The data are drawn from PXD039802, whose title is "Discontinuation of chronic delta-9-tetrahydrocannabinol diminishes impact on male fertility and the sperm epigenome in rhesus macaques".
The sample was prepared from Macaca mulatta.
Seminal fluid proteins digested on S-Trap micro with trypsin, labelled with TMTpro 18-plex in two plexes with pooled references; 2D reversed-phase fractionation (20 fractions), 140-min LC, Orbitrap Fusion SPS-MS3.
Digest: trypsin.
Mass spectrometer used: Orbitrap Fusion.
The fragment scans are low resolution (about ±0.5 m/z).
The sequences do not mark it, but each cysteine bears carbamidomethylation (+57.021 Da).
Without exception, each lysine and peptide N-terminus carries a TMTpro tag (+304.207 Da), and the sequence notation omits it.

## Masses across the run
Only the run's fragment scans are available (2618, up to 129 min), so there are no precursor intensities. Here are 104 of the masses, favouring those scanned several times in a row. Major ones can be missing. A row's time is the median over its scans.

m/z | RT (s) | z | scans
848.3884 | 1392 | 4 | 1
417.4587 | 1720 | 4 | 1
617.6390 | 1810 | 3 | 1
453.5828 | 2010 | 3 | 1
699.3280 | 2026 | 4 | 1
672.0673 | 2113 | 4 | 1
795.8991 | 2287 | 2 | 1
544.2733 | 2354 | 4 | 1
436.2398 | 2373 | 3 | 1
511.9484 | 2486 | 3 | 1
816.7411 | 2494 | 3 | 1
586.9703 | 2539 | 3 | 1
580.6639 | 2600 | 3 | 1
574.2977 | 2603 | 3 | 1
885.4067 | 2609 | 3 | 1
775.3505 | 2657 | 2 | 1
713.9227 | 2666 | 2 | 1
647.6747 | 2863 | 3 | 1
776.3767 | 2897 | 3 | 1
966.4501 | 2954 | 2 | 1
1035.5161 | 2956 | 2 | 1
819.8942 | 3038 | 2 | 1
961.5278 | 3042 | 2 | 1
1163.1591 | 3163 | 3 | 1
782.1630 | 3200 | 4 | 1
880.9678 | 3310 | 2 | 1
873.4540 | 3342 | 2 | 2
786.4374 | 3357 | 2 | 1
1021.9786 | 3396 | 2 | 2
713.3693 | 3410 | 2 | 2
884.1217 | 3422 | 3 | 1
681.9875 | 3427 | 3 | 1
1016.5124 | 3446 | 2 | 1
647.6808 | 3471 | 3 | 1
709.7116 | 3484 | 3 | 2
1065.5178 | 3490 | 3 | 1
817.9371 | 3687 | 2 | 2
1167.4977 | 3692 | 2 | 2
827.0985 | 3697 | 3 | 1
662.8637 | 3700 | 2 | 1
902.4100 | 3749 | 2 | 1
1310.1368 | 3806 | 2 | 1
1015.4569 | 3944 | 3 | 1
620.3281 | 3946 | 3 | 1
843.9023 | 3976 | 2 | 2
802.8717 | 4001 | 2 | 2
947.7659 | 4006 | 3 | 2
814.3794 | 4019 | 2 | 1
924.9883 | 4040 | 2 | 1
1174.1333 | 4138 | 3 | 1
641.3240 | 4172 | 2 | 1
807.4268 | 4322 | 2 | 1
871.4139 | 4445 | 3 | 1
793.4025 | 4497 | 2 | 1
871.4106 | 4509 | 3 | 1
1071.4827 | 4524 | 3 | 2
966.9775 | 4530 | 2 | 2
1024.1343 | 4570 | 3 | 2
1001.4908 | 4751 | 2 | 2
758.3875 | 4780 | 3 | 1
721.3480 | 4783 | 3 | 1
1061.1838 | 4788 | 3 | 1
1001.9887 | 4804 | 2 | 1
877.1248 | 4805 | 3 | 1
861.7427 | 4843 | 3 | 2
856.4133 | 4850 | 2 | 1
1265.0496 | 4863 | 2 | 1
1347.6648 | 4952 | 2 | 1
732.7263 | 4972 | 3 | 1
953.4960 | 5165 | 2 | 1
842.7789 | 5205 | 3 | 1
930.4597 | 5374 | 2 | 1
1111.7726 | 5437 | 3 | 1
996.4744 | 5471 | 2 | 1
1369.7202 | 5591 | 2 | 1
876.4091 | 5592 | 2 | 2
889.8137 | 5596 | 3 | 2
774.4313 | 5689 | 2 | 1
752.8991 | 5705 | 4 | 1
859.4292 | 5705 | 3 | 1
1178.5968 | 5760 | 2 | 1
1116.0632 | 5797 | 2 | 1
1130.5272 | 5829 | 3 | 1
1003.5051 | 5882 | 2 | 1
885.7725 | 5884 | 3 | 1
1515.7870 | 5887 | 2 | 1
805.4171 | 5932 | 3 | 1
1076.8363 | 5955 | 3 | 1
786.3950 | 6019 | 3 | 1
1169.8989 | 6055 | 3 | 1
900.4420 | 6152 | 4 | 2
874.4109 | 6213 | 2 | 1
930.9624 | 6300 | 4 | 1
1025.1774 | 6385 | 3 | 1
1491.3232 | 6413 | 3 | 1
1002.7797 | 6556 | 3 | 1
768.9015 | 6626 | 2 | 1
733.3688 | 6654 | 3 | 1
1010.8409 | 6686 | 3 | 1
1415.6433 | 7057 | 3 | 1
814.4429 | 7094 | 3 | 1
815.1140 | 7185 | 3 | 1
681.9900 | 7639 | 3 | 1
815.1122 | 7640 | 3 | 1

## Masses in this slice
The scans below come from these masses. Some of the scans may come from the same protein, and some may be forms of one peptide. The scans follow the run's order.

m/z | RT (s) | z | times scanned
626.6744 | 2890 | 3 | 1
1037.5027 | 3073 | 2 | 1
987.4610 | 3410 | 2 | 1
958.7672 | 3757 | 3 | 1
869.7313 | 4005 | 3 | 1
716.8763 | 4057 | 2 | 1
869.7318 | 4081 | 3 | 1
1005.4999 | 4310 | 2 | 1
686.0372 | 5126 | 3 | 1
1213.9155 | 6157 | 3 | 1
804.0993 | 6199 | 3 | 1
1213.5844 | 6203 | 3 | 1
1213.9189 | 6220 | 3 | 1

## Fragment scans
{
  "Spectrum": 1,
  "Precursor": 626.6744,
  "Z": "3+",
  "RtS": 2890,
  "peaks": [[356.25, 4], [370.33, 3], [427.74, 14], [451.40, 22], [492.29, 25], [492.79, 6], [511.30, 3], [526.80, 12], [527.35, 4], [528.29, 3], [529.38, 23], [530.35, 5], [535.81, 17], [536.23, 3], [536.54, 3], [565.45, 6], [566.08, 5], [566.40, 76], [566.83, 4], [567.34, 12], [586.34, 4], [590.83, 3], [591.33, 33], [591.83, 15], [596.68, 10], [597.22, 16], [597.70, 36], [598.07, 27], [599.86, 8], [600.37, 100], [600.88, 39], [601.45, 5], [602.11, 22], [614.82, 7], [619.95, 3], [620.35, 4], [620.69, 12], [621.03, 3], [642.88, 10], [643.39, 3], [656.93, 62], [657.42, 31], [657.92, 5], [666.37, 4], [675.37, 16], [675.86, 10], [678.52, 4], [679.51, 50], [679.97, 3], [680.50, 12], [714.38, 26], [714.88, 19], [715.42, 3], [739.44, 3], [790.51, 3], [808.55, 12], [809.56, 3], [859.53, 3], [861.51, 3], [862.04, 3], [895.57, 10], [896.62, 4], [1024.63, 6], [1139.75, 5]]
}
Top hit: SHPLDESEIDK
Est. probability: 99%
From: hexokinase (EGK_19775, G7N2A3)
Fragment assignments:
370.33: b4^2+
427.74: b5^2+
451.40: y1
492.29: b6^2+
526.80: b7-H2O^2+
529.38: b2
530.35: b2 M+1
535.81: b7^2+
566.40: y2
591.33: b8-H2O^2+
600.37: b8^2+
620.69: prec-H2O^3+
656.93: b9^2+
675.37: y9^2+
679.51: y3
714.38: b10^2+
739.44: b4
790.51: y4-H2O
808.55: y4
809.56: y4 M+1
895.57: y5
896.62: y5 M+1
1024.63: y6
1139.75: y7

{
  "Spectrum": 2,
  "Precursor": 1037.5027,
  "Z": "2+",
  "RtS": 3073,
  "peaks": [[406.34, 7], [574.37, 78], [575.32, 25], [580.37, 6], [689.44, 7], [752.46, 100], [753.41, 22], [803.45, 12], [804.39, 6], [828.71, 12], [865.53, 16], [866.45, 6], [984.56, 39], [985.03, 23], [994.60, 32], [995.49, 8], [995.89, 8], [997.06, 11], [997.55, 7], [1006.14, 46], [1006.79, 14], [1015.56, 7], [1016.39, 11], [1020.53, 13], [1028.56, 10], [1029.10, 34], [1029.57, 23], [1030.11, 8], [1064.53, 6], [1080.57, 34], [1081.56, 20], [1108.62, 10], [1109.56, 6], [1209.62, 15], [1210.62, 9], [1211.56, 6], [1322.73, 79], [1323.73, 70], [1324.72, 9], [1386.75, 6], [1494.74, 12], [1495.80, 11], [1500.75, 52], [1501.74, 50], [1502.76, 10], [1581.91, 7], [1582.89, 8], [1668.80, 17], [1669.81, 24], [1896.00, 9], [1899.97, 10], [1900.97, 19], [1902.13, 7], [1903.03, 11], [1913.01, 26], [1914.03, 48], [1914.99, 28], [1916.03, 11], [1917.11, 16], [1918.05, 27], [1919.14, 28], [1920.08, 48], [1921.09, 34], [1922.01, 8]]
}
Top hit: TSSGDIENYNDATQVR
Est. probability: 99%
From: Alpha-amylase (AMY2B, H9EX43)
Fragment assignments:
406.34: b1
574.37: y5
575.32: y5 M+1
580.37: b3
689.44: y6
752.46: b5
753.41: b5 M+1
803.45: y7
804.39: y7 M+1
865.53: b6
866.45: b6 M+1
994.60: b7
995.49: b7 M+1
1028.56: prec-H2O^2+
1080.57: y9
1081.56: y9 M+1
1108.62: b8
1109.56: b8 M+1
1209.62: y10
1210.62: y10 M+1
1322.73: y11
1323.73: y11 M+1
1494.74: y13
1495.80: y13 M+1
1500.75: b11
1501.74: b11 M+1
1581.91: y14
1582.89: y14 M+1
1668.80: y15
1899.97: b15

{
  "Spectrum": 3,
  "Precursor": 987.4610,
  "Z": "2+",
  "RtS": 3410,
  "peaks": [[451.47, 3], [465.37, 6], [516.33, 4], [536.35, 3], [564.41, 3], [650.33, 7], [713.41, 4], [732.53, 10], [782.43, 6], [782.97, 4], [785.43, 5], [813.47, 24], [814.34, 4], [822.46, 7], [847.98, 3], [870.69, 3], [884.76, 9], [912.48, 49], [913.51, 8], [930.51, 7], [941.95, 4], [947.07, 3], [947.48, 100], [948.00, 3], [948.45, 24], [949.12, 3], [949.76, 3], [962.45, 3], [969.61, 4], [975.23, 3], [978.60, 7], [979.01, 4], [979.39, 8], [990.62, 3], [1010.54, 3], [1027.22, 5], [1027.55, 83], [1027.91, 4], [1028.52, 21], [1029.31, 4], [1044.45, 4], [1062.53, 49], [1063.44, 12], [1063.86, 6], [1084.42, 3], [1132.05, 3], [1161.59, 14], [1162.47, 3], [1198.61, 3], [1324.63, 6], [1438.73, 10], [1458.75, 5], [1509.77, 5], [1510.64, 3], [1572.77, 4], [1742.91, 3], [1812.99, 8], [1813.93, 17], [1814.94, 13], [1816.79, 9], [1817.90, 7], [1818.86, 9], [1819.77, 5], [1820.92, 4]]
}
Top hit: CANYVN[Deamidated]GNMENAVGR
Est. probability: 99%
From: Neprilysin (MME, F7H3Y6)
Fragment assignments:
465.37: b1
516.33: y5
536.35: b2
650.33: b3
785.43: a4
813.47: b4
814.34: b4 M+1
912.48: b5
913.51: b5 M+1
930.51: y9-NH3
947.48: y9
978.60: prec-H2O^2+
979.39: prec-NH3^2+
1010.54: b6-NH3
1027.55: b6
1044.45: y10-H2O
1062.53: y10
1063.44: y10 M+1
1084.42: b7
1161.59: y11
1162.47: y11 M+1
1198.61: b8
1324.63: y12
1438.73: y13
1458.75: b10
1509.77: y14
1510.64: y14 M+1
1572.77: b11
1742.91: b13

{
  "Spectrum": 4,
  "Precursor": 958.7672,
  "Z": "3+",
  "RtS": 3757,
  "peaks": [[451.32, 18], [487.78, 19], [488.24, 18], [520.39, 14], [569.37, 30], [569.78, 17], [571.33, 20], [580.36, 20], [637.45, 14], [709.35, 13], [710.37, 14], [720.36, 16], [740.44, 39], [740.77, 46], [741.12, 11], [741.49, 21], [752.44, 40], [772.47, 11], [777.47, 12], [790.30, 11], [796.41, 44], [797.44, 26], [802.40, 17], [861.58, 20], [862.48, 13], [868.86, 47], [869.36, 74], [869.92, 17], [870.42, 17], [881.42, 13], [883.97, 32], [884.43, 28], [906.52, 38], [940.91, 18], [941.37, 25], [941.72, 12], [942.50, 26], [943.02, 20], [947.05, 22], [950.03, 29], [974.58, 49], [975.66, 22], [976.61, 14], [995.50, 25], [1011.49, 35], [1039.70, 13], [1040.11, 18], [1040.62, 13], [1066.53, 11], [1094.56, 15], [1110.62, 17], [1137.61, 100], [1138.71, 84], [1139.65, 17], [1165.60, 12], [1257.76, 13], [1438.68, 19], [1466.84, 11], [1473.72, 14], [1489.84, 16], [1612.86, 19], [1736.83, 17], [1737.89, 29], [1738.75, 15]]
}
Top hit: TNPEDIYPSNPTDDDVSSGSSSER as its M+1 isotope
Est. probability: 70%
From: CD44 antigen (CD44, F6ZDZ8), if the peptide is right
Fragment assignments:
520.39: b2
709.35: y7
796.41: y8
797.44: y8 M+1
861.58: b5
862.48: b5 M+1
869.36: y17^2+
974.58: b6
975.66: b6 M+1
1039.70: b16^2+
1137.61: b7
1138.71: b7 M+1
1438.68: y14
1736.83: y17

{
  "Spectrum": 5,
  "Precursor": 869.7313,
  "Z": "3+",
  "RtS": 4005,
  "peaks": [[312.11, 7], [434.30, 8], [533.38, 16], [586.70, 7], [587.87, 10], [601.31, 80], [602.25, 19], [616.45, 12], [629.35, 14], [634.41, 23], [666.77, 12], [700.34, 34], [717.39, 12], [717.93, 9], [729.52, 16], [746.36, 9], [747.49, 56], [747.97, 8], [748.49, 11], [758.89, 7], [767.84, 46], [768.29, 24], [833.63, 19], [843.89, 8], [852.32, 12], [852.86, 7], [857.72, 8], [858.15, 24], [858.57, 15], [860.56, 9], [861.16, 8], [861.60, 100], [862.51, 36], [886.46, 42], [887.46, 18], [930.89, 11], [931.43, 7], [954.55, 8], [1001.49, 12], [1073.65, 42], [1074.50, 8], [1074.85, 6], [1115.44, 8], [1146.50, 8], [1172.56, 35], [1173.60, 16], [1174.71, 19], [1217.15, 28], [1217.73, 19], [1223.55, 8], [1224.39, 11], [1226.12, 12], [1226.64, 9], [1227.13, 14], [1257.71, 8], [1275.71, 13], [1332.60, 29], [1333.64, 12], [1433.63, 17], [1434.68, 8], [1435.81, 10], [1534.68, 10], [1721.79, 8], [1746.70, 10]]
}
Top hit: EVTINPDTTCGNDWVCEHR
Est. probability: 99%
From: Alpha-amylase (AMY2B, H9EX43)
Fragment assignments:
312.11: y2
434.30: b1
533.38: b2
586.70: y9^2+
587.87: b8^2+
601.31: y4
602.25: y4 M+1
616.45: b3-H2O
629.35: b9-H2O^2+
634.41: b3
666.77: y10^2+
700.34: y5
717.39: y11^2+
729.52: b4-H2O
747.49: b4
758.89: y12-H2O^2+
767.84: y12^2+
861.60: b5 or b13^2+
886.46: y6
887.46: y6 M+1
930.89: y15^2+
954.55: b14^2+
1001.49: y7
1073.65: b7
1074.50: b7 M+1
1115.44: y8
1172.56: y9
1173.60: y9 M+1
1174.71: b8
1217.15: b18^2+
1257.71: b9-H2O
1275.71: b9
1332.60: y10
1333.64: y10 M+1
1433.63: y11
1434.68: y11 M+1
1435.81: b10
1534.68: y12
1721.79: b13
1746.70: y14

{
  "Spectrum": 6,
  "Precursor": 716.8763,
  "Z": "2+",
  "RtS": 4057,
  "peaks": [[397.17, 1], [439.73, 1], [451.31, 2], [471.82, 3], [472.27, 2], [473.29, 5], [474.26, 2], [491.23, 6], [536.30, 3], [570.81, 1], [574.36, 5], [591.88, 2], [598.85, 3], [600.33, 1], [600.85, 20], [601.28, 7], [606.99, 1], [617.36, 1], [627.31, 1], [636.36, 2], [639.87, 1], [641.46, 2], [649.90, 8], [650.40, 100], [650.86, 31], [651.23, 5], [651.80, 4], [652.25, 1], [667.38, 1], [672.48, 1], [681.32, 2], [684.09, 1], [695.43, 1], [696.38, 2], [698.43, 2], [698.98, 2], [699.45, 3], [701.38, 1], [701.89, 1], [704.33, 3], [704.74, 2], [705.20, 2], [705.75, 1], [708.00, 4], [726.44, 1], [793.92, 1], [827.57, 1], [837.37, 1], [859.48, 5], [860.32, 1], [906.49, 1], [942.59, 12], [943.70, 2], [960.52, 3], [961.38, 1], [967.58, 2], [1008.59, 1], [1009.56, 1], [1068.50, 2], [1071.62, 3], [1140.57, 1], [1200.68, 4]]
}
Top hit: PATGPTIEEVD
Est. probability: 90%
From: Heat shock 70 kDa protein 1-like (HSPA1L, F7CZ86)
Fragment assignments:
473.29: b2
474.26: b2 M+1
491.23: y4
574.36: b3
708.00: prec-H2O^2+
859.48: y8
860.32: y8 M+1
942.59: b7
943.70: b7 M+1
960.52: y9
961.38: y9 M+1
1071.62: b8
1200.68: b9

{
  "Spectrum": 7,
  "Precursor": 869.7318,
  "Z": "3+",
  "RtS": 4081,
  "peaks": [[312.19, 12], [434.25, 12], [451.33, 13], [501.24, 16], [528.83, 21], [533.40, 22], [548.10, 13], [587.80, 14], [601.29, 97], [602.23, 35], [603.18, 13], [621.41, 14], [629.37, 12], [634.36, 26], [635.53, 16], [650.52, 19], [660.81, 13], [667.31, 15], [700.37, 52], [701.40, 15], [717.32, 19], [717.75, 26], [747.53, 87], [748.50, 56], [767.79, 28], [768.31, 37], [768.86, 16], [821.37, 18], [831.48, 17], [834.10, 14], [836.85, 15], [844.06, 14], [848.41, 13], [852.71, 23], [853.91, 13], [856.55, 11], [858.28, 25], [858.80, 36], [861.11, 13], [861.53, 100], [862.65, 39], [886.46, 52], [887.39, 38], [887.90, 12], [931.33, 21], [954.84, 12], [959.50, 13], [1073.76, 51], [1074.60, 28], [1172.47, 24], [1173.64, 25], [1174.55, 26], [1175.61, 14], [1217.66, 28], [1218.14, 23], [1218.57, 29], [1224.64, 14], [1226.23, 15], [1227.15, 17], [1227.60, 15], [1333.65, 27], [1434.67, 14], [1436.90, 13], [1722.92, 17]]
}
The same precursor as scan 5. Recurring here: that scan's y2, y4, y5, y6, y9, y11^2+, y12^2+ and y15^2+.
Top hit: EVTINPDTTCGNDWVCEHR
Est. probability: 99%
From: Alpha-amylase (AMY2B, H9EX43)
Fragment assignments:
312.19: y2
434.25: b1
501.24: y7^2+
533.40: b2
601.29: y4
602.23: y4 M+1
629.37: b9-H2O^2+
634.36: b3
700.37: y5
701.40: y5 M+1
717.32: y11^2+
747.53: b4
768.31: y12^2+
861.53: b5 or b13^2+
886.46: y6
931.33: y15^2+
954.84: b14^2+
1073.76: b7
1074.60: b7 M+1
1172.47: y9
1174.55: b8
1175.61: b8 M+1

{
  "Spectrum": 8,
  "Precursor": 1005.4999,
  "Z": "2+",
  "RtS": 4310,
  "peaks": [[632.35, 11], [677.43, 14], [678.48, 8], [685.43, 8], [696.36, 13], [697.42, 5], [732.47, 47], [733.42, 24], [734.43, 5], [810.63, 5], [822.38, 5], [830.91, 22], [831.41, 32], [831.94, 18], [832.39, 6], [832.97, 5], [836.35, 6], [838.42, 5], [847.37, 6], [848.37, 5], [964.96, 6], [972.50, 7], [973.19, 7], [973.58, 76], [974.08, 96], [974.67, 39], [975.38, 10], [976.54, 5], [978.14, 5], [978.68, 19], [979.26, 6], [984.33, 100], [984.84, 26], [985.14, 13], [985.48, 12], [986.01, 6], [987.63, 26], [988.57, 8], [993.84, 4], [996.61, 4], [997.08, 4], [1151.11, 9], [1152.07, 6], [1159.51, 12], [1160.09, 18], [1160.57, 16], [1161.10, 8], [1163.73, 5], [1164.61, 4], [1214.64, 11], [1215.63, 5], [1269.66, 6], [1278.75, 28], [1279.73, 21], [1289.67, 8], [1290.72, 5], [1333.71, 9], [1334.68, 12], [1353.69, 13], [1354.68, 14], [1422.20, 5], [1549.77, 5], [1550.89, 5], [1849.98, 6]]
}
Top hit: GVSEPLM[Oxidation]EN[Deamidated]GSGAWVR
Est. probability: 75%
From: Alpha-mannosidase (WDR83OS, F7BW43), if the peptide is right
Fragment assignments:
677.43: b4
678.48: b4 M+1
732.47: y7
733.42: y7 M+1
847.37: y8
996.61: prec-H2O^2+
1163.73: b8
1164.61: b8 M+1
1278.75: b9
1279.73: b9 M+1
1333.71: y12
1549.77: y14

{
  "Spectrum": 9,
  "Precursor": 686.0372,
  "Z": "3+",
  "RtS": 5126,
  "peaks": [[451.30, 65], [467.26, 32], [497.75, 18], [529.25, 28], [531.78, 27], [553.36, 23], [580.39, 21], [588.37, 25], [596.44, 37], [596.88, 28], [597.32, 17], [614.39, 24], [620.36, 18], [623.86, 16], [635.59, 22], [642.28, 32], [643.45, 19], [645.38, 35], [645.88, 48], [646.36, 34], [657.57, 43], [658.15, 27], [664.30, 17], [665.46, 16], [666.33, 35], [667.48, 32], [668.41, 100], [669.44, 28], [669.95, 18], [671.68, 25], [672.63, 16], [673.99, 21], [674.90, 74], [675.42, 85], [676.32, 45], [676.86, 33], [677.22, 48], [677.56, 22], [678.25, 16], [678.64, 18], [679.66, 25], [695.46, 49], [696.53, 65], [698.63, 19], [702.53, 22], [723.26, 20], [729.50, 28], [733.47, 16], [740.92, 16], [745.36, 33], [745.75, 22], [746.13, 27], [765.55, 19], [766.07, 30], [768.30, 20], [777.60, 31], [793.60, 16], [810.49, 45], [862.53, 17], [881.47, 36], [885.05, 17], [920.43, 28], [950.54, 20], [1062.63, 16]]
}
Top hit: VSELEAELAEQQHLR
Est. probability: 90%
From: Huntingtin-interacting protein 1 (HIP1, F7EPS9)
Fragment assignments:
497.75: y8^2+
531.78: b7^2+
553.36: y4
588.37: b8^2+
620.36: b3
623.86: b9^2+
733.47: b4
810.49: y6
862.53: b5
881.47: y7
885.05: b13^2+
1062.63: b7

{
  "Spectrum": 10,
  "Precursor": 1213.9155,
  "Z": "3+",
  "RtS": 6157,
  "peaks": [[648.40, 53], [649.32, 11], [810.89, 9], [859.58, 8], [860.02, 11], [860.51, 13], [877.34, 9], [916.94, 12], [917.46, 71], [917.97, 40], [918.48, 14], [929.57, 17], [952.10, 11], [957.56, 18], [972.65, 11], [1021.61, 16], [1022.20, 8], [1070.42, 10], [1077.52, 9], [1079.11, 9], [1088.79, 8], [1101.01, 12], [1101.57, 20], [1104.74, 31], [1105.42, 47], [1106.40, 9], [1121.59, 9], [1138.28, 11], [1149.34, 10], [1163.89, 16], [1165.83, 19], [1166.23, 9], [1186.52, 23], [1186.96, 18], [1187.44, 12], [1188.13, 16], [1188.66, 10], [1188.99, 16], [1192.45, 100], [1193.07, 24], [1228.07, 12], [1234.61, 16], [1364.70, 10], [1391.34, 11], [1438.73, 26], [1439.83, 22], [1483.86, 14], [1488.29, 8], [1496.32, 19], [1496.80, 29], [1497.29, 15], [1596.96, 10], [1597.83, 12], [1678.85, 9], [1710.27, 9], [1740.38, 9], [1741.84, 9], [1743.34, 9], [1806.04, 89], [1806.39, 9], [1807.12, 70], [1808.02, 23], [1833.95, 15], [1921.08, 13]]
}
Top hit: EVDPLVYNMSHEDPGNVSYSEIGGLSEQIR as its M+1 isotope
Est. probability: 50%
Lower-ranked matches: EVDPLVYNMSHEDPGN[Deamidated]VSYSEIGGLSEQIR [25%]
From: Proteasome 26S subunit, ATPase 6 (PSMC6, A0A5F7ZG57), if the peptide is right
Fragment assignments, assuming the first:
648.40: b3
649.32: b3 M+1
859.58: y8
860.02: b12^2+
917.46: b13^2+
929.57: a6
952.10: y18-H2O^2+
957.56: b6
972.65: y9
1101.01: b17^2+
1101.57: y10
1234.61: b8
1391.34: y25^2+
1438.73: y13
1439.83: y13 M+1
1496.32: y27^2+
1806.04: y17
1833.95: b13
1921.08: y18

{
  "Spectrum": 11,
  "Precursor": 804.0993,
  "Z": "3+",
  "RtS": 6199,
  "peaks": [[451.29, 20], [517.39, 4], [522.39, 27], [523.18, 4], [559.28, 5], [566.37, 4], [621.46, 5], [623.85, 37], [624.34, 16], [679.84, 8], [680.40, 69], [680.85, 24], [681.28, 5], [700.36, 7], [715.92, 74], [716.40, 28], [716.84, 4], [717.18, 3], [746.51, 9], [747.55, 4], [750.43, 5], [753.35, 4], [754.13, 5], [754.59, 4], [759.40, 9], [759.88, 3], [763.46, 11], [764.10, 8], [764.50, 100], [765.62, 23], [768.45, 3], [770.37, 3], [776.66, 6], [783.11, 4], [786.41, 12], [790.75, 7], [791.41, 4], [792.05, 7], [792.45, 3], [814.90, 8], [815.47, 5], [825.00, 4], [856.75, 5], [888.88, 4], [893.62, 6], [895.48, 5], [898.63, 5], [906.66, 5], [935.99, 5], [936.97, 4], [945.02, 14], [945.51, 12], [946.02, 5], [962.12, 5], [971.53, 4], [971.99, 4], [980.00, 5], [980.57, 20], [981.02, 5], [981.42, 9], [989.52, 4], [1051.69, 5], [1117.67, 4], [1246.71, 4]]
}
Top hit: AIEEELQEIASEPTDK
Est. probability: 99%
From: Matrilin-2 (MATN2, A0A5F8A1W9)
Fragment assignments:
451.29: y1
566.37: y2
623.85: b8^2+
680.40: b9^2+
715.92: b10^2+
746.51: y4-H2O
764.50: y4
765.62: y4 M+1
814.90: b12-H2O^2+
893.62: y5
980.57: y6
989.52: b6
1051.69: y7
1117.67: b7
1246.71: b8

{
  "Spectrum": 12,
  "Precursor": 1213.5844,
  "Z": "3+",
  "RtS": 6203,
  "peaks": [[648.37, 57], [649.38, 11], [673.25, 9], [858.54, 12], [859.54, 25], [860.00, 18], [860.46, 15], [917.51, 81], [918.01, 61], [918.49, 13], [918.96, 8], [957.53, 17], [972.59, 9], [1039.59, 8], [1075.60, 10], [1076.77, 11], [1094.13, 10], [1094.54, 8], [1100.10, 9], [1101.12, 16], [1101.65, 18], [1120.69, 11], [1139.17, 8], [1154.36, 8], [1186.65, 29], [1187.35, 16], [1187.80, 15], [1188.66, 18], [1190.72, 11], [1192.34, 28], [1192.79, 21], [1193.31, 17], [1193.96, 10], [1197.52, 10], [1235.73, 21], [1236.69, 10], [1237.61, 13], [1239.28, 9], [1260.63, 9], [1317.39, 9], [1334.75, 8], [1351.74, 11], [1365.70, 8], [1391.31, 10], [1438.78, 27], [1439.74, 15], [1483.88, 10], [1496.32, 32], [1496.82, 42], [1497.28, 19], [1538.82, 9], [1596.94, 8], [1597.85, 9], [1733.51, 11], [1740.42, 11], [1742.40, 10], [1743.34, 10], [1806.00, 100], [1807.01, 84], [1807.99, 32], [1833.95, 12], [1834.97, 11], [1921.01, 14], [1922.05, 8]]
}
Top hit: EVDPLVYNMSHEDPGNVSYSEIGGLSEQIR
Est. probability: 90%
From: Proteasome 26S subunit, ATPase 6 (PSMC6, A0A5F7ZG57)
Fragment assignments:
648.37: b3
649.38: b3 M+1
858.54: b5
859.54: y8
860.00: b12^2+
917.51: b13^2+
957.53: b6
972.59: y9
1094.13: y20^2+
1101.12: b17^2+
1101.65: y10
1120.69: b7
1188.66: y11
1334.75: y12-NH3
1351.74: y12
1365.70: b9
1391.31: y25^2+
1438.78: y13
1439.74: y13 M+1
1496.32: y27^2+
1538.82: b26-H2O^2+
1806.00: y17
1807.01: y17 M+1
1833.95: b13
1834.97: b13 M+1
1921.01: y18
1922.05: y18 M+1

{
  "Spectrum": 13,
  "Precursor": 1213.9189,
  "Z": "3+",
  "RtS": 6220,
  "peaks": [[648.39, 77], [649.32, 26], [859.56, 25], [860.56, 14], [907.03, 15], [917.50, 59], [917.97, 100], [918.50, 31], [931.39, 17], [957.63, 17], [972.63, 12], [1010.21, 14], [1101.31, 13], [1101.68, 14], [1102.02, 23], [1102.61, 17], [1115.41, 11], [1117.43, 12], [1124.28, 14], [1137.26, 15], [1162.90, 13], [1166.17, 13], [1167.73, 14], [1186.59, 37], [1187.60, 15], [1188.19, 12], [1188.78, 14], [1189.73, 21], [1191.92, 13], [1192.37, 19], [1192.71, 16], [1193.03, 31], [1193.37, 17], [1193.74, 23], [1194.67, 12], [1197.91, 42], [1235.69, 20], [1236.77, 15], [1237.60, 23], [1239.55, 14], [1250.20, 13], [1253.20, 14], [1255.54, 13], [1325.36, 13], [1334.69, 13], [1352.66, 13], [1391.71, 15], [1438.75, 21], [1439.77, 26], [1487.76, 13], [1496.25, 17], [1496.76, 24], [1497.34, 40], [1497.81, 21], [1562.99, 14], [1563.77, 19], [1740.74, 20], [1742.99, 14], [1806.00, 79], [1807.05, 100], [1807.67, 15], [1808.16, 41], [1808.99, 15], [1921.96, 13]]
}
Against scan 12, the neutral mass is about 1.00 Da heavier. The peaks in common include that scan's b6, b13^2+, y8, y9, y10, y13, y17 and y27^2+.
Top hit: EVDPLVYN[Deamidated]MSHEDPGNVSYSEIGGLSEQIR
Est. probability: 80%
From: Proteasome 26S subunit, ATPase 6 (PSMC6, A0A5F7ZG57), if the peptide is right
Fragment assignments:
648.39: b3
649.32: b3 M+1
859.56: y8
917.97: b13^2+
957.63: b6
972.63: y9
1101.68: y10
1102.02: b17^2+
1102.61: b7-H2O
1235.69: b8
1236.77: b8 M+1
1334.69: b21^2+ or y12-NH3
1438.75: y13
1487.76: y27-H2O^2+
1496.76: y27^2+
1806.00: y17

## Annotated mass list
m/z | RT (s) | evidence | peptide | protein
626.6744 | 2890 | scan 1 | SHPLDESEIDK | hexokinase (G7N2A3)
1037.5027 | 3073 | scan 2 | TSSGDIENYNDATQVR | AMY2B
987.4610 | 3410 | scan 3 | CANYVN[Deamidated]GNMENAVGR | MME
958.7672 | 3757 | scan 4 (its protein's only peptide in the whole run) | TNPEDIYPSNPTDDDVSSGSSSER as its M+1 isotope (uncertain) | CD44, if the peptide is right (rests on one peptide)
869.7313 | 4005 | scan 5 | EVTINPDTTCGNDWVCEHR | AMY2B
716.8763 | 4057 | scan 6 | PATGPTIEEVD | HSPA1L
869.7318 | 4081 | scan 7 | EVTINPDTTCGNDWVCEHR | AMY2B
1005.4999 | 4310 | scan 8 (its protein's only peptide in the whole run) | GVSEPLM[Oxidation]EN[Deamidated]GSGAWVR (uncertain) | WDR83OS, if the peptide is right (rests on one peptide)
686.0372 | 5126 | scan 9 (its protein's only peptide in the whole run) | VSELEAELAEQQHLR | HIP1 (rests on one peptide)
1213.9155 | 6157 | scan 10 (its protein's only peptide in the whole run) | EVDPLVYNMSHEDPGNVSYSEIGGLSEQIR as its M+1 isotope (only a guess) | PSMC6, if the peptide is right (rests on one peptide)
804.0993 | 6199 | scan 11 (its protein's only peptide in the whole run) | AIEEELQEIASEPTDK | MATN2 (rests on one peptide)
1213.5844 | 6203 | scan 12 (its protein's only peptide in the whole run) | EVDPLVYNMSHEDPGNVSYSEIGGLSEQIR | PSMC6 (rests on one peptide)
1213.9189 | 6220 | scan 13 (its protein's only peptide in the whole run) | EVDPLVYN[Deamidated]MSHEDPGNVSYSEIGGLSEQIR (uncertain) | PSMC6, if the peptide is right (rests on one peptide)

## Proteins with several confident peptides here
- Scans 2, 5 and 7: 2 peptides of Alpha-amylase (AMY2B, H9EX43). These scans cover residues 158-173 and 384-402 of its 511 residues.